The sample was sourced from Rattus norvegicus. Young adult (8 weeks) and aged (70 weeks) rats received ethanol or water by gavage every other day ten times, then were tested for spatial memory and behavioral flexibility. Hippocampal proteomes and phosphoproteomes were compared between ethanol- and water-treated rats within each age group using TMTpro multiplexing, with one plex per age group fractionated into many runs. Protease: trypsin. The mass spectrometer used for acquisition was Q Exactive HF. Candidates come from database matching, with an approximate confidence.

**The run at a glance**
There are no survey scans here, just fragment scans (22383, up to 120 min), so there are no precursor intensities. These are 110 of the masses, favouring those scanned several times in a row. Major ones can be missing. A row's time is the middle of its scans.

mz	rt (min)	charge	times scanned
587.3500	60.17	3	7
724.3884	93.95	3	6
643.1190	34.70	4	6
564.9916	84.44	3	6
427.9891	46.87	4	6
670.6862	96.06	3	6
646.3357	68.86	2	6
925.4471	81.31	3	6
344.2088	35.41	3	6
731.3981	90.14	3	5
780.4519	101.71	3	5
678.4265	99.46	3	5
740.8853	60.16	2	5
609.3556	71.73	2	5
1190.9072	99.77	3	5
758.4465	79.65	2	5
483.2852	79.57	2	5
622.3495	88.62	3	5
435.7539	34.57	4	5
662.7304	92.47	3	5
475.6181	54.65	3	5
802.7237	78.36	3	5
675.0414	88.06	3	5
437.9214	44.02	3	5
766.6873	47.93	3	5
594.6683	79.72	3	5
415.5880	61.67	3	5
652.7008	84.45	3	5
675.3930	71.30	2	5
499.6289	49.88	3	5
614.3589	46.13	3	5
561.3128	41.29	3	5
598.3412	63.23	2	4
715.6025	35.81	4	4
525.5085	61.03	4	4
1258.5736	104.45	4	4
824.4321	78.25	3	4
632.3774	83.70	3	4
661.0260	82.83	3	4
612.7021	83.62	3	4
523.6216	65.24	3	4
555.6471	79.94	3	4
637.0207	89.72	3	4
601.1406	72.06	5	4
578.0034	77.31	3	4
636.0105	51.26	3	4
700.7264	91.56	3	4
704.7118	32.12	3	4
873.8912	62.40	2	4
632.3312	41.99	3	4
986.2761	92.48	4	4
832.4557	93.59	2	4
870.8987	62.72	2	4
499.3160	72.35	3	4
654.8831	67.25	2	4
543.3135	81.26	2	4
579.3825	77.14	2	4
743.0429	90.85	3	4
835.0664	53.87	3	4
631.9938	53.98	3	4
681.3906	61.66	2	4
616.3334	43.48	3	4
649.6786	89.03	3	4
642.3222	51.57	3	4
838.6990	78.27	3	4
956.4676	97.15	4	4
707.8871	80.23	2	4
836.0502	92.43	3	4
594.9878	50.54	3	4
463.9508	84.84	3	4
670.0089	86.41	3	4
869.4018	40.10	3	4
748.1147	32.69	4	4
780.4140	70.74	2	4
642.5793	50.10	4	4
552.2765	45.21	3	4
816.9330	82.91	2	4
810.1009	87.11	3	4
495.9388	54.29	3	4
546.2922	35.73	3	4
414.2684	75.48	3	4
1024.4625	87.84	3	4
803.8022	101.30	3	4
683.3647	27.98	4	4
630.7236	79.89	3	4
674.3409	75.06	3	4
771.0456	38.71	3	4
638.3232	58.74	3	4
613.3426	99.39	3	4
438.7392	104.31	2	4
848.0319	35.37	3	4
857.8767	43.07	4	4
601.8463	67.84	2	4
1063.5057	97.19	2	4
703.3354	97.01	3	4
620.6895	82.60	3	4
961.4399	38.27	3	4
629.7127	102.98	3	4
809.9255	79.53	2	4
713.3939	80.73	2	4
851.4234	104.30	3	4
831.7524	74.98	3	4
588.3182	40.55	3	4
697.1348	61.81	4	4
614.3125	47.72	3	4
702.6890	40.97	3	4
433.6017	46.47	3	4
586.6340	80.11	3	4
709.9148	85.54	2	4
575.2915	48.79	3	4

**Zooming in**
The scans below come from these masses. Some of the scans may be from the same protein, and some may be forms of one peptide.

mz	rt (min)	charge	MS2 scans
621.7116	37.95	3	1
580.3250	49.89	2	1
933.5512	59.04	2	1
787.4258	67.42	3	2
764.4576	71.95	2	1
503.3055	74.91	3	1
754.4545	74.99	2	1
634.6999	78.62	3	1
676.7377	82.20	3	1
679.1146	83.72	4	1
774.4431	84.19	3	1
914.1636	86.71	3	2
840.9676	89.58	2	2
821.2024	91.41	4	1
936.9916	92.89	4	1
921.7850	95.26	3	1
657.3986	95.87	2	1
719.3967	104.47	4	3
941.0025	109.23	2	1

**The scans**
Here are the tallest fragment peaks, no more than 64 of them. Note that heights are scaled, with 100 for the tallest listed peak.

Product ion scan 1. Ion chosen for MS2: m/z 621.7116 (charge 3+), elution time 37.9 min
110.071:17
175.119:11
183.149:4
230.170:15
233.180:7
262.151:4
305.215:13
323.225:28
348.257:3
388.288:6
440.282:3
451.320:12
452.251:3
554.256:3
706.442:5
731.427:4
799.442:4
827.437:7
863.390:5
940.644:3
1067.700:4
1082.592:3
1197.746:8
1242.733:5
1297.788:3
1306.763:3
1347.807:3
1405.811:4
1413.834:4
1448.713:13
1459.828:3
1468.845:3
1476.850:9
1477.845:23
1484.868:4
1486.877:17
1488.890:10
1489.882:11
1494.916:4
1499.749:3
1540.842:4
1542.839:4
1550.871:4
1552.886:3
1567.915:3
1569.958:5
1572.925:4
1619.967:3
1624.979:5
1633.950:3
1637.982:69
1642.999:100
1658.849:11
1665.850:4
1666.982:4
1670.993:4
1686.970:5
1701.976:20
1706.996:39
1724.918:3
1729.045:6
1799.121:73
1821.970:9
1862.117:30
Ion assignments:
* 305.215 = whole tag
* 451.320 = y1
* 1197.746 = y5
* 706.442 = y7(2+)
* 731.427 = b4-CH4SO
* 940.644 = y3
* 452.251 = b1
Best hit: [TMTpro]-M[Oxidation]LTEQGK[TMTpro]K[TMTpro]
Match probability: 0.90
Not ruled out: n/a
Protein: proton-translocating NAD(P)(+) transhydrogenase (Nnt, A0A8I6A0P0)

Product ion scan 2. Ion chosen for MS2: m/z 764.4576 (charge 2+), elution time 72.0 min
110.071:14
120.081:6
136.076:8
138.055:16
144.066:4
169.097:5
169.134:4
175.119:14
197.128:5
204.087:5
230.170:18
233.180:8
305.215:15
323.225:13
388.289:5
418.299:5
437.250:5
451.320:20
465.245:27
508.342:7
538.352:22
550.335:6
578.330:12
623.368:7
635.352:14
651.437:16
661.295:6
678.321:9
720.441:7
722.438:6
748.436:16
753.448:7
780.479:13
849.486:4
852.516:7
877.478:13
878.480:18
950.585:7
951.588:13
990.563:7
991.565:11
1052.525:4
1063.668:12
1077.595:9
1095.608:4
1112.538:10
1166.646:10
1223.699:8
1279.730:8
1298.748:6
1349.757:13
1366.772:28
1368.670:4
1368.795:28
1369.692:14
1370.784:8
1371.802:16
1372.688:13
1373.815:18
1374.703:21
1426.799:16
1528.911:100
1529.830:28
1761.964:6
Ion assignments:
* 465.245 = b1
* 538.352 = y2
* 451.320 = y1
* 651.437 = y3
* 748.436 = b4
* 305.215 = whole tag
* 635.352 = b3
* 780.479 = y4
* 877.478 = b5
* 1063.668 = y7
* 578.330 = b2
* 1077.595 = b7
* 990.563 = b6
* 950.585 = y6
* 720.441 = a4
* 550.335 = a2
* 437.250 = a1
* 849.486 = a5
Best hit: [TMTpro]-C[Carbamidomethyl]IGLELSK[TMTpro]
Match probability: 0.99
Not ruled out: n/a
Protein: Oxysterol-binding protein (Osbpl2, A6KMB6)

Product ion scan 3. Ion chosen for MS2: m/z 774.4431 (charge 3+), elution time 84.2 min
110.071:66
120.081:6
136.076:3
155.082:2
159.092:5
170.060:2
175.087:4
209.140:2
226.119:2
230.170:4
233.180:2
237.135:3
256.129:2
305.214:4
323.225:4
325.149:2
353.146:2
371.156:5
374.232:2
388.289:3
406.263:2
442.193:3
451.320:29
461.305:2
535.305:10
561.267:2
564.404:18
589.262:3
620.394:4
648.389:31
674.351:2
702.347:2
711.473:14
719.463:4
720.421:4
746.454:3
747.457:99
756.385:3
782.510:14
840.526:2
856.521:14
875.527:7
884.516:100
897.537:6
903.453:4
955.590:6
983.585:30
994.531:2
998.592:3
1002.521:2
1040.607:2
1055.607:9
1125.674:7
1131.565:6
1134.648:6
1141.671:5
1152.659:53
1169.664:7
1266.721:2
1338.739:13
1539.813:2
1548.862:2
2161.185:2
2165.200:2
Ion assignments:
* 884.516 = b5
* 747.457 = b4
* 110.071 = H immonium
* 1152.659 = y8
* 648.389 = b3
* 983.585 = b6
* 451.320 = y1
* 564.404 = y2
* 711.473 = y3
* 782.510 = y4
* 856.521 = a5
* 1338.739 = y9
* 535.305 = b2
* 1055.607 = y7
* 1169.664 = b7
* 897.537 = y5
* 955.590 = a6
* 120.081 = F immonium
* 1134.648 = y8-H2O
* 371.156 = internal PGTD
* 1141.671 = a7
* 159.092 = W immonium
* 305.214 = whole tag
* 719.463 = a4
* 620.394 = a3
* 998.592 = y6
* 442.193 = internal PGTDA
* 237.135 = internal VH
* 589.262 = internal PGTDAF
* 209.140 = internal VH-CO
* 406.263 = b1
* 1266.721 = b8
* 256.129 = internal PGT
* 1539.813 = b11
* 155.082 = internal PG
Best hit: [TMTpro]-TEIVHVWPGTDAFLK[TMTpro]
Match probability: 0.99
Not ruled out: n/a
Protein: Zinc finger FYVE domain-containing protein 1 (Zfyve1, D4A3T4)

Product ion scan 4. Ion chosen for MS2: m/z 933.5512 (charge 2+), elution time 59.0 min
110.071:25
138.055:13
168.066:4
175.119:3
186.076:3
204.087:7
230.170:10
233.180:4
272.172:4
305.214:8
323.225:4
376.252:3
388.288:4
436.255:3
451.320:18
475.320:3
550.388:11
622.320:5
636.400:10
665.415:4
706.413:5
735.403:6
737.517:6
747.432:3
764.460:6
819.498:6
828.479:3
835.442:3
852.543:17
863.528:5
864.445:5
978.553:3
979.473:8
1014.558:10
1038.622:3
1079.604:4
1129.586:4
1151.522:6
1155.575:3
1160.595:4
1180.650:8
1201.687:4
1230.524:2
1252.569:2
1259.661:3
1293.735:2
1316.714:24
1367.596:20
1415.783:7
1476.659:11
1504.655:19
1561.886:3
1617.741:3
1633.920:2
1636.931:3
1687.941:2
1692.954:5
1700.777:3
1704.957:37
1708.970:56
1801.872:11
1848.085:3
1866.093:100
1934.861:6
Ion assignments:
* 1866.093 = precursor
* 1316.714 = b5
* 451.320 = y1
* 852.543 = b2
* 550.388 = y2
* 1014.558 = y5
* 305.214 = whole tag
* 1415.783 = b6
* 737.517 = b1
* 1129.586 = y6
* 665.415 = y3
* 1201.687 = b4
* 828.479 = y4
* 1038.622 = b3
Best hit: [TMTpro]-K[TMTpro]DWYDVK[TMTpro]
Match probability: 0.99
Not ruled out: n/a
Protein: Small ribosomal subunit protein eS1 (Rps3a, P49242)

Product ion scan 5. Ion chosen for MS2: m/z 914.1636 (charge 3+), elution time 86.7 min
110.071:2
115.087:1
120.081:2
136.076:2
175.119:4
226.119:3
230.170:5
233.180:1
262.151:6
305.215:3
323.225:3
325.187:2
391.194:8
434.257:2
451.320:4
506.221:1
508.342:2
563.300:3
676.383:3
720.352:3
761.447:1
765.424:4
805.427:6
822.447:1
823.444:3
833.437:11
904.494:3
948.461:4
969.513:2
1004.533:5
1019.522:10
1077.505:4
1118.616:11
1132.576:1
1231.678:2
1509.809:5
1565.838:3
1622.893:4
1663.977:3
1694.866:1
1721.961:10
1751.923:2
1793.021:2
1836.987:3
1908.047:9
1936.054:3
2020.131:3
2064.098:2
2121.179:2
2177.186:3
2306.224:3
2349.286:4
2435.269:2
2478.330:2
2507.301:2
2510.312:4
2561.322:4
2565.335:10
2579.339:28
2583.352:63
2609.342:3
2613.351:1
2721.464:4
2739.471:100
Ion assignments:
* 833.437 = y7
* 1721.961 = y12
* 1019.522 = b6
* 1908.047 = b11
* 391.194 = y3
* 262.151 = y2
* 805.427 = b4
* 1509.809 = y10
* 1077.505 = y9
* 1622.893 = y11
* 175.119 = y1
* 948.461 = y8
* 676.383 = b3
* 1663.977 = b9
* 1936.054 = y14
* 1836.987 = y13
* 563.300 = b2
* 720.352 = y6
* 305.215 = whole tag
* 904.494 = b5
* 1793.021 = b10
* 434.257 = b1
* 1231.678 = b8
* 506.221 = y4
Best hit: [TMTpro]-EELEVDVLK[TMTpro]EDITLDESR
Match probability: 0.99
Not ruled out: n/a
Protein: A-kinase anchor protein SPHKAP (Sphkap, P0C6C0)
Likely co-fragmented peptide: [TMTpro]-QLGSAGEGLPQVYYFGPC[Carbamidomethyl]GK[TMTpro] (3+), giving y1 451.320, y2 508.342, b5 761.447, y4 765.424, y5 822.447, y6 969.513, b8 1004.533, y7 1132.576

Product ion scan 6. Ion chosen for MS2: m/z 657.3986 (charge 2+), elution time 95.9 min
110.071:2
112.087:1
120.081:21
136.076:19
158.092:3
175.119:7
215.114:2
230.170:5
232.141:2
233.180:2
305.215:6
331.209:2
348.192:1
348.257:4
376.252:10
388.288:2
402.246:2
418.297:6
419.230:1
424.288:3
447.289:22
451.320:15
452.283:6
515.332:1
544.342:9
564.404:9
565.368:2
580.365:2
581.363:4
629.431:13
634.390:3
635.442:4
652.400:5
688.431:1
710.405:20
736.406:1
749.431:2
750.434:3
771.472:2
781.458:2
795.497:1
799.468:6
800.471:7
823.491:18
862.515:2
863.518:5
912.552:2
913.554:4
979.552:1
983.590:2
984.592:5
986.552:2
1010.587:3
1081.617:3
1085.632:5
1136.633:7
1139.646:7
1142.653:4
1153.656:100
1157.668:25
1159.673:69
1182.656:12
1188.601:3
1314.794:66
Ion assignments:
* 120.081 = F immonium
* 175.119 = y1
* 305.215 = whole tag
* 799.468 = b4
* 452.283 = b1
* 652.400 = b3
* 634.390 = b3-H2O
* 424.288 = a1
* 158.092 = y1-NH3
* 912.552 = b5
* 215.114 = y2-NH3
* 565.368 = b2
* 862.515 = y8
* 749.431 = y7
* 781.458 = b4-H2O
* 402.246 = y4
* 983.590 = b6
* 232.141 = y2
* 771.472 = a4
* 331.209 = y3
* 112.087 = R-NH3 immonium
* 515.332 = y5
Best hit: [TMTpro]-FLSFLAVGR
Match probability: 0.90
Not ruled out: n/a
Protein: Amyloid beta precursor protein binding family B member 1 (Apbb1, P46933)
Likely co-fragmented peptide: [TMTpro]-IYEIYSDFALK[TMTpro] (3+), giving y1 451.320, y2 564.404, b2 581.363, y3 635.442, b3 710.405, b4 823.491, b5 986.552

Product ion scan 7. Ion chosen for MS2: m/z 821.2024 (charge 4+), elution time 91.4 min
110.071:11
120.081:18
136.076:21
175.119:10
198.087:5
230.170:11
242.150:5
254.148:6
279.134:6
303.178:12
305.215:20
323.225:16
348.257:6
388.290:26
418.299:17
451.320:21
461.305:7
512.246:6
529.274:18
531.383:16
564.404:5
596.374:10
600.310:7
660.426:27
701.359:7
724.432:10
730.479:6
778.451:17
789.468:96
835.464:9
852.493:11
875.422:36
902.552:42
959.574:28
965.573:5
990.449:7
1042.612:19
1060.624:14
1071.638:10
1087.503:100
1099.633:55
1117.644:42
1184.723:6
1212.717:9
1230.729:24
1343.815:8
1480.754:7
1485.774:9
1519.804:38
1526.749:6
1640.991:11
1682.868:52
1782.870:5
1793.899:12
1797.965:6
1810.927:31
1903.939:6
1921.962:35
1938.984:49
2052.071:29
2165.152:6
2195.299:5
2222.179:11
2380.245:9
Ion assignments:
* 1087.503 = y10
* 789.468 = b4
* 1099.633 = b8-H2O
* 1682.868 = y12
* 1938.984 = y14
* 902.552 = b5
* 1117.644 = b8
* 1519.804 = y11
* 875.422 = y8
* 1921.962 = y14-NH3
* 1810.927 = y13
* 2052.071 = y15
* 959.574 = b6
* 660.426 = b3
* 1230.729 = b9
* 136.076 = Y immonium
* 305.215 = whole tag
* 1042.612 = b7-H2O
* 529.274 = y4
* 418.299 = b1
* 531.383 = b2
* 1060.624 = b7
* 1793.899 = y13-NH3
* 303.178 = y2
* 2222.179 = y17
* 852.493 = internal QQYK[TMTpro]
* 175.119 = y1
* 724.432 = internal QYK[TMTpro]
* 596.374 = internal YK[TMTpro]
* 2380.245 = y19
* 1212.717 = b9-H2O
* 1343.815 = b10
* 701.359 = y6
* 600.310 = y5
* 990.449 = y9
* 512.246 = y4-NH3
* 2165.152 = y16
* 2195.299 = b14
* 242.150 = internal IQ
Best hit: [TMTpro]-LLEELGTGLIQQYK[TMTpro]PDSSTAPEQR
Match probability: 0.99
Not ruled out: n/a
Protein: HEAT repeat-containing protein 6 (Heatr6, A1EC95)

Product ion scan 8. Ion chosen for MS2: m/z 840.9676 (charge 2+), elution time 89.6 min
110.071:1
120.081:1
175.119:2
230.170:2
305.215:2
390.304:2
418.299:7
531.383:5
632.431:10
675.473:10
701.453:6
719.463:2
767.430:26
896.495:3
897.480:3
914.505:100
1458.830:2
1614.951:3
Ion assignments:
* 914.505 = b5
* 767.430 = b4
* 896.495 = b5-H2O
* 897.480 = y5-NH3
* 305.215 = whole tag
* 120.081 = F immonium
Best hit: [TMTpro]-VSEFFMNAK[TMTpro]
Match probability: 0.45
Not ruled out: something unlisted, probability 0.55
Protein: Inhibitor of growth protein 3 (Ing3, Q498T3), if the peptide is right

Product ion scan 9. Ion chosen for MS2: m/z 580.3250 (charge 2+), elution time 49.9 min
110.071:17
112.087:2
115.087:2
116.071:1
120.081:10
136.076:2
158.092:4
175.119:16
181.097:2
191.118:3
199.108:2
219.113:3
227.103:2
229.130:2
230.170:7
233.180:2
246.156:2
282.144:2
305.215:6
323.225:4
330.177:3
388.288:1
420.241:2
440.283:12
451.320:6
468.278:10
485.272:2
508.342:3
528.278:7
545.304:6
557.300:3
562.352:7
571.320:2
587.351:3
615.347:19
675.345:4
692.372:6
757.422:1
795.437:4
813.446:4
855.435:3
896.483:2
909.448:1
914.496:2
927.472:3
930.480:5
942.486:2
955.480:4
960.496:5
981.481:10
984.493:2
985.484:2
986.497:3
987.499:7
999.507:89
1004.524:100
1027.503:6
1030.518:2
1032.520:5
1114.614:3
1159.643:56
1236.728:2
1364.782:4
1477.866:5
Ion assignments:
* 1159.643 = precursor
* 615.347 = b2
* 175.119 = y1
* 440.283 = a1
* 120.081 = F immonium
* 468.278 = b1
* 528.278 = y5-NH3
* 545.304 = y5
* 692.372 = y6
* 305.215 = whole tag
* 675.345 = y6-NH3
* 813.446 = b4
* 158.092 = y1-NH3
* 795.437 = b4-H2O
* 587.351 = a2
* 330.177 = y3-NH3
* 229.130 = y2-NH3
* 246.156 = y2
* 112.087 = R-NH3 immonium
* 914.496 = b5
* 896.483 = b5-H2O
* 136.076 = Y immonium
* 571.320 = precursor-H2O(2+)
Best hit: [TMTpro]-YFPTTAR
Match probability: 0.99
Not ruled out: n/a
Protein: Electrogenic sodium bicarbonate cotransporter 1 (Slc4a4, Q9JI66)

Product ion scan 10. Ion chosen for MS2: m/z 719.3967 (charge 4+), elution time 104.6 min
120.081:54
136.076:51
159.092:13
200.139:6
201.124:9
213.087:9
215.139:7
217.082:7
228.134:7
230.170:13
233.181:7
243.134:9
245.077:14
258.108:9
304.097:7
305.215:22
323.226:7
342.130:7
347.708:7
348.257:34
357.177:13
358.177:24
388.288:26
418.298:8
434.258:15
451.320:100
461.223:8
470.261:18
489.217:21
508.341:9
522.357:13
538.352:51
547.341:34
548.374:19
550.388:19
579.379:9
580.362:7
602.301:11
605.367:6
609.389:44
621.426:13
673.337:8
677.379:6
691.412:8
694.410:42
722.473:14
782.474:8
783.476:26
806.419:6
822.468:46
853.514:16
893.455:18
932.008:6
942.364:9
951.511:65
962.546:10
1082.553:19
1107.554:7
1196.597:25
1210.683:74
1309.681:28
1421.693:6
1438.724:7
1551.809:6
Ion assignments:
* 451.320 = y1
* 1210.683 = y8
* 951.511 = b5
* 120.081 = F immonium
* 136.076 = Y immonium
* 538.352 = y2
* 822.468 = b4
* 609.389 = y3
* 694.410 = b3
* 547.341 = b2
* 1309.681 = b8
* 1196.597 = b7
* 358.177 = internal PPY
* 305.215 = whole tag
* 489.217 = internal PPYM
* 1082.553 = b6
* 470.261 = internal NIEL
* 853.514 = y5
* 434.258 = b1
* 722.473 = y4
* 357.177 = internal NIE
* 602.301 = internal PPYMI
* 243.134 = internal IE
* 258.108 = internal QE
* 673.337 = internal PPYMIA
* 1438.724 = b9
* 215.139 = internal IE-CO
* 228.134 = internal NI
* 1551.809 = b10
* 200.139 = internal NI-CO
* 1421.693 = b9-NH3
Best hit: [TMTpro]-ELFQEMNIELIPPYMIASK[TMTpro]
Match probability: 0.99
Not ruled out: n/a
Protein: Actin-like protein 6A (Actl6a, Q4KM87)

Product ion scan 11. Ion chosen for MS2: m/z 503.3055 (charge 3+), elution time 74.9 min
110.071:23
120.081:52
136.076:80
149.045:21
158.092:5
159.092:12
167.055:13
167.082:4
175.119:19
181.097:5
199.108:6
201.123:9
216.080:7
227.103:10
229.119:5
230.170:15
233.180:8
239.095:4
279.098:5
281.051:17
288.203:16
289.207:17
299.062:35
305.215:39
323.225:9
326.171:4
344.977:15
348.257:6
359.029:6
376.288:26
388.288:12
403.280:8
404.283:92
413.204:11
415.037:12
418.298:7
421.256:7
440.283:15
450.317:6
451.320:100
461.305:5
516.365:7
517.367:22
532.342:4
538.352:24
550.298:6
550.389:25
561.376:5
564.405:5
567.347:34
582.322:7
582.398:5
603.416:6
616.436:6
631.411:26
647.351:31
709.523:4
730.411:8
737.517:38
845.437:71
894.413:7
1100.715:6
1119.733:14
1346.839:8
Ion assignments:
* 451.320 = y1
* 404.283 = b1
* 136.076 = Y immonium
* 845.437 = b4
* 305.215 = whole tag
* 567.347 = b2
* 376.288 = a1
* 550.389 = y2
* 730.411 = b3
Best hit: [TMTpro]-VYYDLVK[TMTpro]
Match probability: 0.99
Not ruled out: n/a
Protein: 2-oxoglutarate dehydrogenase-like, mitochondrial (Ogdhl, D3ZQD3)

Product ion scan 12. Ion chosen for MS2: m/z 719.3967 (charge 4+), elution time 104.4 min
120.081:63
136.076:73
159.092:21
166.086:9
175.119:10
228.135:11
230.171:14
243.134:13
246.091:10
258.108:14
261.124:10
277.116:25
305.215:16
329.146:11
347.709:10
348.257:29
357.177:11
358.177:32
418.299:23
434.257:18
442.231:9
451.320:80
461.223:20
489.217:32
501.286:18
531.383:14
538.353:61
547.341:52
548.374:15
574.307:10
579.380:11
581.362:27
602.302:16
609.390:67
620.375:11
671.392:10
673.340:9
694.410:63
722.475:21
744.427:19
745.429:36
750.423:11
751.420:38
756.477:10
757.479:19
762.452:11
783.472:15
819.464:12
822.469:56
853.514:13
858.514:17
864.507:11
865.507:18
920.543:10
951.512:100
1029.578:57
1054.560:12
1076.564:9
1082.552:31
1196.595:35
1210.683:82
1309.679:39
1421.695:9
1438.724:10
Same precursor as scan 10 and at about the same time. Recurring here: scan 10's b8, b9, y1, y2, y3, y4, y5 and y8.
Ion assignments:
* 951.512 = b5
* 1210.683 = y8
* 451.320 = y1
* 136.076 = Y immonium
* 609.390 = y3
* 120.081 = F immonium
* 694.410 = b3
* 538.353 = y2
* 822.469 = b4
* 547.341 = b2
* 1309.679 = b8
* 1196.595 = b7
* 489.217 = internal PPYM
* 358.177 = internal PPY
* 1082.552 = b6
* 722.475 = y4
* 434.257 = b1
* 305.215 = whole tag
* 602.302 = internal PPYMI
* 258.108 = internal QE
* 243.134 = internal IE
* 853.514 = y5
* 1054.560 = a6
* 228.135 = internal NI
* 357.177 = internal NIE
* 246.091 = internal MN
* 1438.724 = b9
* 261.124 = internal PY
* 673.340 = internal PPYMIA
* 1421.695 = b9-NH3
Best hit: [TMTpro]-ELFQEMNIELIPPYMIASK[TMTpro]
Match probability: 0.99
Not ruled out: n/a
Protein: Actin-like protein 6A (Actl6a, Q4KM87)

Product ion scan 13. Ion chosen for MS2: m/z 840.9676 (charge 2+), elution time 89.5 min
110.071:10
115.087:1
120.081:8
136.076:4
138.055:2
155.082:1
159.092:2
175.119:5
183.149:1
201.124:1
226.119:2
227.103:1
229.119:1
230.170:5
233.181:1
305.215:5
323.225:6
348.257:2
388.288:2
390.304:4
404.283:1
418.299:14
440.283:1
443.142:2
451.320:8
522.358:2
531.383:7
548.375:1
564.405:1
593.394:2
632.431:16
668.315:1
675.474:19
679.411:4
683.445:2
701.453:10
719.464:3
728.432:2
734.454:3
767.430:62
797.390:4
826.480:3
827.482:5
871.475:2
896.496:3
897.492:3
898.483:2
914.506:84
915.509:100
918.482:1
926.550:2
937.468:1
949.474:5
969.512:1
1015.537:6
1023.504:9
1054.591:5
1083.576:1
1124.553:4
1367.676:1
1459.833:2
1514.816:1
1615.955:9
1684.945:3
Ion assignments:
* 767.430 = b4
* 120.081 = F immonium
* 451.320 = y1
* 305.215 = whole tag
* 522.358 = y2
* 404.283 = b1
Best hit: [TMTpro]-VSEFFMNAK[TMTpro]
Match probability: 0.95
Not ruled out: n/a
Protein: Inhibitor of growth protein 3 (Ing3, Q498T3)

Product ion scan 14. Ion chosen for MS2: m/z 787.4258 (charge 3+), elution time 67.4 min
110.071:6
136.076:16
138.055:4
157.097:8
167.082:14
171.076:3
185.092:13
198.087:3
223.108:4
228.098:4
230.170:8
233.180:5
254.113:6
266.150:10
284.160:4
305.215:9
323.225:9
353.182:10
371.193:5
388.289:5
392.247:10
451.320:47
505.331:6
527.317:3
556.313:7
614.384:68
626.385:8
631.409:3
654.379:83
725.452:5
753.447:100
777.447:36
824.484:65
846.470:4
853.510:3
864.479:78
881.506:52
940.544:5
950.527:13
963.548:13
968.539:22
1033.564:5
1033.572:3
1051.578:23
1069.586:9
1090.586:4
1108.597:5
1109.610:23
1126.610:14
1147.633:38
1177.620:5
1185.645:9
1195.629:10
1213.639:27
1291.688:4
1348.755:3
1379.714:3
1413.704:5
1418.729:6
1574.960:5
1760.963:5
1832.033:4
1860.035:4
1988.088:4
Ion assignments:
* 753.447 = b4
* 654.379 = b3
* 864.479 = y4
* 614.384 = y2
* 824.484 = b5
* 881.506 = b6
* 451.320 = y1
* 1147.633 = y7
* 777.447 = y3
* 1213.639 = b10
* 1051.578 = b8-H2O
* 968.539 = b7
* 136.076 = Y immonium
* 167.082 = internal SP-H2O
* 1126.610 = b9
* 950.527 = b7-H2O
* 185.092 = internal SP
* 963.548 = y5
* 392.247 = b1
* 1195.629 = b10-H2O
* 266.150 = internal PSV-H2O
* 1185.645 = a10
* 305.215 = whole tag
* 1069.586 = b8
* 626.385 = a3
* 157.097 = internal SP-CO
* 940.544 = a7
* 371.193 = internal SPSV
* 1108.597 = b9-H2O
* 725.452 = a4
* 1291.688 = y9
* 846.470 = y4-H2O
* 284.160 = internal PSV
* 853.510 = a6
* 1379.714 = b12-H2O
* 527.317 = a2
Best hit: [TMTpro]-SYVVAGSTGSPSVSYYK[TMTpro]
Match probability: 0.99
Not ruled out: n/a
Protein: Phosphoinositide 3-kinase regulatory subunit 4 (Pik3r4, P0C0R5)

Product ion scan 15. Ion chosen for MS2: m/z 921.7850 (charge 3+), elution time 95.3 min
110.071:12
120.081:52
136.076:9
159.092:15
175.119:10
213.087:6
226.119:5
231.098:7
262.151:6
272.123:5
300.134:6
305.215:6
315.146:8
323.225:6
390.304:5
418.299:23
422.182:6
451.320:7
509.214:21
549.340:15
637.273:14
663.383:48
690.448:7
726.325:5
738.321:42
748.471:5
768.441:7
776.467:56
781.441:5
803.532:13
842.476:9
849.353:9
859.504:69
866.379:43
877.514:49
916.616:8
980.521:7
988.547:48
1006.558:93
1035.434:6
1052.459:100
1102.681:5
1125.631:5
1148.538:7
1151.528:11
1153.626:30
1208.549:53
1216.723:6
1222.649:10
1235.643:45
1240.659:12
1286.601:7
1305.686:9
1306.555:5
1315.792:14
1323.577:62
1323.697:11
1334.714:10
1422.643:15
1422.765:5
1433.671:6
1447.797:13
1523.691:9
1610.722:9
Ion assignments:
* 1052.459 = y8
* 1006.558 = b6
* 859.504 = b5-H2O
* 1323.577 = y11
* 776.467 = b4
* 1208.549 = y10
* 120.081 = F immonium
* 877.514 = b5
* 988.547 = b6-H2O
* 663.383 = b3
* 866.379 = y7
* 738.321 = y6
* 1153.626 = b7
* 418.299 = b1
* 509.214 = y4
* 1422.643 = y12
* 159.092 = W immonium
* 549.340 = b2
* 637.273 = y5
* 1240.659 = b8
* 1323.697 = b9-H2O
* 1151.528 = y9
* 175.119 = y1
* 1222.649 = b8-H2O
* 849.353 = y7-NH3
* 1523.691 = y13
* 1610.722 = y14
* 315.146 = internal WQ
* 231.098 = internal TE
* 422.182 = y3
* 1035.434 = y8-NH3
* 262.151 = y2
* 305.215 = whole tag
* 213.087 = internal TE-H2O
* 748.471 = a4
* 1422.765 = b10-H2O
* 1306.555 = y11-NH3
* 390.304 = a1
* 272.123 = internal VDG
* 1125.631 = a7
Best hit: [TMTpro]-IMNLTEFSTVDGVWQTQSC[Carbamidomethyl]SR
Match probability: 0.99
Not ruled out: n/a
Protein: A-kinase anchor protein SPHKAP (Sphkap, P0C6C0)

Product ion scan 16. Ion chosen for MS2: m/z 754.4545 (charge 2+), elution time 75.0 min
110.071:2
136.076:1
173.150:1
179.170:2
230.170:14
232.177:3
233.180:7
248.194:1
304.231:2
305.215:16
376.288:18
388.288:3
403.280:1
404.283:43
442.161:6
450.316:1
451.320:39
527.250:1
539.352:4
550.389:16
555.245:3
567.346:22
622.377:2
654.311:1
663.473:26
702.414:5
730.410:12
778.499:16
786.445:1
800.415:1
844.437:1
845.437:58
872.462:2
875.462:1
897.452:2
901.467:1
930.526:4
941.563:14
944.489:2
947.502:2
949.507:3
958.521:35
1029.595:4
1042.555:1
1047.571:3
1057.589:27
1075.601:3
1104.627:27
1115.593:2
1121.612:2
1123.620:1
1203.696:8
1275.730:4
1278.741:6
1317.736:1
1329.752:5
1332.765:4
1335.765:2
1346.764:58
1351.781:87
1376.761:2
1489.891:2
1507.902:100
Same neutral mass as scan 11, at another charge and at about the same time. Recurring here: scan 11's b1, b2, b3, b4, y1 and y2.
Ion assignments:
* 1507.902 = precursor
* 845.437 = b4
* 404.283 = b1
* 451.320 = y1
* 958.521 = b5
* 1057.589 = b6
* 1104.627 = y6
* 663.473 = y3
* 567.346 = b2
* 376.288 = a1
* 305.215 = whole tag
* 550.389 = y2
* 778.499 = y4
* 941.563 = y5
* 730.410 = b3
* 442.161 = internal YYD
* 702.414 = a3
* 930.526 = a5
* 1029.595 = a6
* 539.352 = a2
* 555.245 = internal YYDL
* 136.076 = Y immonium
Best hit: [TMTpro]-VYYDLVK[TMTpro]
Match probability: 0.99
Not ruled out: n/a
Protein: 2-oxoglutarate dehydrogenase-like, mitochondrial (Ogdhl, D3ZQD3)

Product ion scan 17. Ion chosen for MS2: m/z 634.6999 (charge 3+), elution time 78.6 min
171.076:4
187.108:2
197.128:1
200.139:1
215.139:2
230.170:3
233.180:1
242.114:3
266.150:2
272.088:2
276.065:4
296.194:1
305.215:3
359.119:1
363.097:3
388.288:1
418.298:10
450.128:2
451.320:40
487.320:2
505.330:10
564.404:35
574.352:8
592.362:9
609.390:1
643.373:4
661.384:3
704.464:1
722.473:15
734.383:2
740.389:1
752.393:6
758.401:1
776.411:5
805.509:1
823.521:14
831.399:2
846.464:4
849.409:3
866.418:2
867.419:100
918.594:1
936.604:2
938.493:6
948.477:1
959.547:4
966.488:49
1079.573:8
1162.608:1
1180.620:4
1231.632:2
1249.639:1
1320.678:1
Ion assignments:
* 867.419 = b5
* 966.488 = b6
* 451.320 = y1
* 564.404 = y2
* 722.473 = y4
* 823.521 = y5
* 418.298 = b1
* 505.330 = b2
* 592.362 = b3
* 1079.573 = b7
* 574.352 = b3-H2O
* 752.393 = b4
* 938.493 = a6
* 276.065 = internal C[Carbamidomethyl]D
* 1180.620 = b8
* 305.215 = whole tag
* 849.409 = b5-H2O
* 363.097 = internal SC[Carbamidomethyl]D
* 215.139 = internal LT
* 936.604 = y6
* 734.383 = b4-H2O
* 487.320 = b2-H2O
* 450.128 = internal SSC[Carbamidomethyl]D
* 197.128 = internal LT-H2O
* 918.594 = y6-H2O
* 1162.608 = b8-H2O
* 948.477 = b6-H2O
* 1249.639 = b9-H2O
* 704.464 = y4-H2O
* 805.509 = y5-H2O
* 1320.678 = b10-H2O
Best hit: [TMTpro]-LSSC[Carbamidomethyl]DVLTSAIK[TMTpro]
Match probability: 0.99
Not ruled out: n/a
Protein: Bifunctional glutamate/proline--tRNA ligase (Eprs1, A0A8I6GJ92)

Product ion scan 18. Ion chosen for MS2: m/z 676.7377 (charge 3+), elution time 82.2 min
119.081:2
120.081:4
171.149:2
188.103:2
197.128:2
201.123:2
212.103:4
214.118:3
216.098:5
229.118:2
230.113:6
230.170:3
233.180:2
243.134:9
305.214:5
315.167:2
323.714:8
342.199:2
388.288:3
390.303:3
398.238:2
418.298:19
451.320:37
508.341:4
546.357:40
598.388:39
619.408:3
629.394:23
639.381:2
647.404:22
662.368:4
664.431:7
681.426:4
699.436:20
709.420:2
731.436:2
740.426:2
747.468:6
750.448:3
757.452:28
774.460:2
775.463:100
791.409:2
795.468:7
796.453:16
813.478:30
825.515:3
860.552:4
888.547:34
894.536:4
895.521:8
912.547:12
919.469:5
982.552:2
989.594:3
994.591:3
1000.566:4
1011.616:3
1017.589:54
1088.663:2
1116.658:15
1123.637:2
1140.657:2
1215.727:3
Ion assignments:
* 775.463 = b4
* 1017.589 = b6
* 546.357 = b2
* 598.388 = y2
* 451.320 = y1
* 888.547 = b5
* 813.478 = y4
* 757.452 = b4-H2O
* 629.394 = b3-H2O
* 647.404 = b3
* 699.436 = y3
* 418.298 = b1
* 796.453 = y4-NH3
* 1116.658 = b7
* 912.547 = y5
* 243.134 = internal IE
* 895.521 = y5-NH3
* 795.468 = y4-H2O
* 230.113 = internal QT
* 747.468 = a4
* 305.214 = whole tag
* 216.098 = internal NT
* 1000.566 = b6-NH3
* 894.536 = y5-H2O
* 212.103 = internal QT-H2O
* 860.552 = a5
* 120.081 = F immonium
* 681.426 = y3-H2O
* 1215.727 = b8
* 989.594 = a6
* 1011.616 = y6
* 214.118 = internal VN
* 390.303 = a1
* 619.408 = a3
* 994.591 = y6-NH3
* 398.238 = y4-H2O(2+)
* 201.123 = internal EV-CO
* 1123.637 = y7-NH3
* 229.118 = internal EV
* 188.103 = internal NT-CO
* 315.167 = internal VNT
* 1088.663 = a7
* 1140.657 = y7
Best hit: [TMTpro]-IQTQIEVVNTFK[TMTpro]
Match probability: 0.99
Not ruled out: n/a
Protein: Isoform WB of Plasma membrane calcium-transporting ATPase 2 (Atp2b2, P11506-1) (or a close relative)
Likely co-fragmented peptide: [TMTpro]-DLEEQIETEMGK[TMTpro] (3+), giving y2 508.341, y3 639.381, b3 662.368, b4 791.409, b5 919.469

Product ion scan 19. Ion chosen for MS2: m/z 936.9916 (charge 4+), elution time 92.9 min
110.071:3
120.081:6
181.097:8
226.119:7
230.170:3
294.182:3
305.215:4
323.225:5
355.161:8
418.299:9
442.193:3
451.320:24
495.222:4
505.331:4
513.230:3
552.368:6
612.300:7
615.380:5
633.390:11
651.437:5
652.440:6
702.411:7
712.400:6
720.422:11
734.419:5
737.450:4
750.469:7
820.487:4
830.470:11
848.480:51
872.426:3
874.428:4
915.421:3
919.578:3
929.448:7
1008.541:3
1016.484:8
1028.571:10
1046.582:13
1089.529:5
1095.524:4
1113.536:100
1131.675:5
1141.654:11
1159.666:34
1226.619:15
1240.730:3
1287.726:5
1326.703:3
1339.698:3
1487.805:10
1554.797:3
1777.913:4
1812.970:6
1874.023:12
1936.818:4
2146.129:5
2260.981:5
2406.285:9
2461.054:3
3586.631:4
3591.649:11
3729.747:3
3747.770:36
Ion assignments:
* 1113.536 = y7
* 848.480 = b5
* 1159.666 = b8
* 451.320 = y1
* 1226.619 = y8
* 1046.582 = b7
* 1141.654 = b8-H2O
* 633.390 = b3
* 830.470 = b5-H2O
* 720.422 = b4
* 1028.571 = b7-H2O
* 418.299 = b1
* 355.161 = internal PQE
* 1016.484 = y6
* 929.448 = y5
* 702.411 = b4-H2O
* 226.119 = internal QP
* 612.300 = internal PQESAV
* 712.400 = y3
* 552.368 = y2
* 120.081 = F immonium
* 615.380 = b3-H2O
* 1131.675 = a8
* 820.487 = a5
* 1095.524 = y7-H2O
* 305.215 = whole tag
* 505.331 = b2
* 513.230 = internal PQESA
* 442.193 = internal PQES
* 1554.797 = y12
* 1339.698 = y9
* 872.426 = y4
Best hit: [TMTpro]-LSQSQPTLPQESAVSFSVGSALLPSGC[Carbamidomethyl]C[Carbamidomethyl]TK[TMTpro]
Match probability: 0.99
Not ruled out: n/a
Protein: A-kinase anchor protein SPHKAP (Sphkap, P0C6C0)

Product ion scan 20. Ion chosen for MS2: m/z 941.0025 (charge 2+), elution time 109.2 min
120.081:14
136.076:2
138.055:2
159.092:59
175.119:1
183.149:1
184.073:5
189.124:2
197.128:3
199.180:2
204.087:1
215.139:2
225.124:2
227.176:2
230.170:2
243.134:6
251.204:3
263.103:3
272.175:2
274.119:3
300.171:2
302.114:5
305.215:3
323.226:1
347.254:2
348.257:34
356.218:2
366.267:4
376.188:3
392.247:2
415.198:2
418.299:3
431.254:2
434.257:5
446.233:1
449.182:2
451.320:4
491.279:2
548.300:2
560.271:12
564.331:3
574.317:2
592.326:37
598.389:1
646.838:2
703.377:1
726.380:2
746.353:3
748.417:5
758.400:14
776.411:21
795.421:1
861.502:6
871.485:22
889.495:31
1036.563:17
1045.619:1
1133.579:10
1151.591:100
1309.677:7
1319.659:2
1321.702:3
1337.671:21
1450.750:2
Ion assignments:
* 1151.591 = b8
* 159.092 = W immonium
* 592.326 = b3
* 889.495 = b6
* 871.485 = b6-H2O
* 776.411 = b5
* 1337.671 = b9
* 1036.563 = b7
* 758.400 = b5-H2O
* 120.081 = F immonium
* 560.271 = internal PSLFD
* 1133.579 = b8-H2O
* 1309.677 = a9
* 861.502 = a6
* 243.134 = internal LE
* 434.257 = b1
* 302.114 = internal DW
* 748.417 = a5
* 274.119 = internal DW-CO
* 376.188 = internal LFD
* 263.103 = internal FD
* 305.215 = whole tag
* 746.353 = internal PSLFDW
* 564.331 = a3
* 1450.750 = b10
* 199.180 = internal LL-CO
* 300.171 = internal WL
* 215.139 = internal LE-CO
* 431.254 = y4
* 272.175 = internal WL-CO
* 227.176 = internal LL
* 225.124 = internal LE-H2O
* 1319.659 = b9-H2O
* 574.317 = b3-H2O
* 189.124 = y2
* 491.279 = b2
* 415.198 = internal DWL
* 356.218 = internal LLE
* 449.182 = internal FDW
Best hit: [TMTpro]-EGTPSLFDWLLELG
Match probability: 0.99
Not ruled out: n/a
Protein: A-kinase anchor protein SPHKAP (Sphkap, P0C6C0)

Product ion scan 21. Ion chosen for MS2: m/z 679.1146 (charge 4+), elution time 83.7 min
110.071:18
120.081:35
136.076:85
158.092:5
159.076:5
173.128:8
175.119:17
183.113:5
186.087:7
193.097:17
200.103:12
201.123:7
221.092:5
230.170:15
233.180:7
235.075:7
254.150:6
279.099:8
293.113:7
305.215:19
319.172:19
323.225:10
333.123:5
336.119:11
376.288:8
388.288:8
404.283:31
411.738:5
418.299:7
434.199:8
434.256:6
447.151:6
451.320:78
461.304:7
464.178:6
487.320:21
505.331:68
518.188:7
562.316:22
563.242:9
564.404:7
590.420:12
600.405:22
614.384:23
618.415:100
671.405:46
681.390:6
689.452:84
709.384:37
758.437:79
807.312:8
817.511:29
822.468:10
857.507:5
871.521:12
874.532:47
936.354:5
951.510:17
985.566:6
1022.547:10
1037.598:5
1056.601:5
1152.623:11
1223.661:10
Ion assignments:
* 618.415 = b3
* 136.076 = Y immonium
* 689.452 = b4
* 758.437 = y4
* 451.320 = y1
* 505.331 = b2
* 874.532 = b6
* 671.405 = y3
* 404.283 = b1
* 817.511 = b5
* 614.384 = y2
* 600.405 = b3-H2O
* 487.320 = b2-H2O
* 305.215 = whole tag
* 193.097 = internal GY-CO
* 590.420 = a3
* 871.521 = y5
* 200.103 = internal AQ
* 336.119 = internal GYD
* 1152.623 = b8
* 1223.661 = b9
* 376.288 = a1
* 279.099 = internal YD
* 173.128 = internal LS-CO
* 201.123 = internal LS
* 186.087 = internal QG
* 235.075 = internal SM[Oxidation]
* 464.178 = internal QGYD
* 985.566 = y6
* 221.092 = internal GY
* 1037.598 = b7
* 1056.601 = y7
* 158.092 = internal QG-CO
* 183.113 = internal LS-H2O
* 857.507 = b6-NH3
* 333.123 = internal M[Oxidation]AN
Best hit: [TMTpro]-VTIAQGYDALSSM[Oxidation]ANISGYK[TMTpro]
Match probability: 0.99
Not ruled out: n/a
Protein: proton-translocating NAD(P)(+) transhydrogenase (Nnt, A0A8I6A0P0)

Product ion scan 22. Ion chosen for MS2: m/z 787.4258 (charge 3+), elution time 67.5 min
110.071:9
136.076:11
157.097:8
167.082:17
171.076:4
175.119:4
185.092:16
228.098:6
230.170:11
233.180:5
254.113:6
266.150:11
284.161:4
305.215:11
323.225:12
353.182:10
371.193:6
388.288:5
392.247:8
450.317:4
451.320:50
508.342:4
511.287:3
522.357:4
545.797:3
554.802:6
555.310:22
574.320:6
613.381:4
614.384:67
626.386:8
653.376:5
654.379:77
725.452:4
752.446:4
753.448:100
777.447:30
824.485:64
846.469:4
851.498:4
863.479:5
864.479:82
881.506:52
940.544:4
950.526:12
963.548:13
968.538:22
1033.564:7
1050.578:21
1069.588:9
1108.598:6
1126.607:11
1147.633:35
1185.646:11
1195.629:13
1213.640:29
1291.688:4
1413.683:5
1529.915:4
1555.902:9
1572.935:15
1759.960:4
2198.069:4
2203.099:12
Same precursor as scan 14 and at about the same time. Shared peaks include scan 14's b10, y1, y2, y3, y4, y5, y7 and y9.
Ion assignments:
* 753.448 = b4
* 864.479 = y4
* 654.379 = b3
* 614.384 = y2
* 824.485 = b5
* 881.506 = b6
* 451.320 = y1
* 1147.633 = y7
* 777.447 = y3
* 1213.640 = b10
* 968.538 = b7
* 555.310 = b2
* 1050.578 = y6
* 167.082 = internal SP-H2O
* 185.092 = internal SP
* 963.548 = y5
* 1195.629 = b10-H2O
* 950.526 = b7-H2O
* 266.150 = internal PSV-H2O
* 136.076 = Y immonium
* 1126.607 = b9
* 1185.646 = a10
* 305.215 = whole tag
* 1069.588 = b8
* 392.247 = b1
* 157.097 = internal SP-CO
* 626.386 = a3
* 574.320 = y7(2+)
* 1108.598 = b9-H2O
* 371.193 = internal SPSV
* 846.469 = y4-H2O
* 284.161 = internal PSV
* 940.544 = a7
* 1291.688 = y9
* 725.452 = a4
Best hit: [TMTpro]-SYVVAGSTGSPSVSYYK[TMTpro]
Match probability: 0.99
Not ruled out: n/a
Protein: Phosphoinositide 3-kinase regulatory subunit 4 (Pik3r4, P0C0R5)

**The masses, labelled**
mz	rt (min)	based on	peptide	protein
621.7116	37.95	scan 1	[TMTpro]-M[Oxidation]LTEQGK[TMTpro]K[TMTpro]	Nnt
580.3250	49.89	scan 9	[TMTpro]-YFPTTAR	Slc4a4
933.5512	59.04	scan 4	[TMTpro]-K[TMTpro]DWYDVK[TMTpro]	Rps3a
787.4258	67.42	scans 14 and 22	[TMTpro]-SYVVAGSTGSPSVSYYK[TMTpro]	Pik3r4
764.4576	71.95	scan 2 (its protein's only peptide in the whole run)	[TMTpro]-C[Carbamidomethyl]IGLELSK[TMTpro]	Osbpl2 (rests on one peptide)
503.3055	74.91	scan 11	[TMTpro]-VYYDLVK[TMTpro]	Ogdhl
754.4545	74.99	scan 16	[TMTpro]-VYYDLVK[TMTpro]	Ogdhl
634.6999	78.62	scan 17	[TMTpro]-LSSC[Carbamidomethyl]DVLTSAIK[TMTpro]	Eprs1
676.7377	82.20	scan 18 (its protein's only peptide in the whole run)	[TMTpro]-IQTQIEVVNTFK[TMTpro]	Atp2b2 (or a close relative) (rests on one peptide)
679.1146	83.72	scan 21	[TMTpro]-VTIAQGYDALSSM[Oxidation]ANISGYK[TMTpro]	Nnt
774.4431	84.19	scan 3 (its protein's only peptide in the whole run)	[TMTpro]-TEIVHVWPGTDAFLK[TMTpro]	Zfyve1 (rests on one peptide)
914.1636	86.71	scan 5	[TMTpro]-EELEVDVLK[TMTpro]EDITLDESR	Sphkap
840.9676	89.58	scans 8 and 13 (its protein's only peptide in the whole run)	[TMTpro]-VSEFFMNAK[TMTpro]	Ing3 (rests on one peptide)
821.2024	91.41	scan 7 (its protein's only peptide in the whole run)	[TMTpro]-LLEELGTGLIQQYK[TMTpro]PDSSTAPEQR	Heatr6 (rests on one peptide)
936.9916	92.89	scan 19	[TMTpro]-LSQSQPTLPQESAVSFSVGSALLPSGC[Carbamidomethyl]C[Carbamidomethyl]TK[TMTpro]	Sphkap
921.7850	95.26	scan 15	[TMTpro]-IMNLTEFSTVDGVWQTQSC[Carbamidomethyl]SR	Sphkap
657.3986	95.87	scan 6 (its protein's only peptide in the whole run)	[TMTpro]-FLSFLAVGR	Apbb1 (rests on one peptide)
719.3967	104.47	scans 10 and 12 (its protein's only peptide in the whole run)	[TMTpro]-ELFQEMNIELIPPYMIASK[TMTpro]	Actl6a (rests on one peptide)
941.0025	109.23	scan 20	[TMTpro]-EGTPSLFDWLLELG	Sphkap

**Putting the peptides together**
- Scans 1 and 21: 2 peptides of proton-translocating NAD(P)(+) transhydrogenase (Nnt, A0A8I6A0P0). These scans cover residues 238-257 and 1005-1012 of its 1141 residues.
- Scans 5, 15, 19 and 20: 4 peptides of A-kinase anchor protein SPHKAP (Sphkap, P0C6C0). These scans cover residues 399-428, 1027-1047, 1473-1490 and 1670-1683 of its 1683 residues.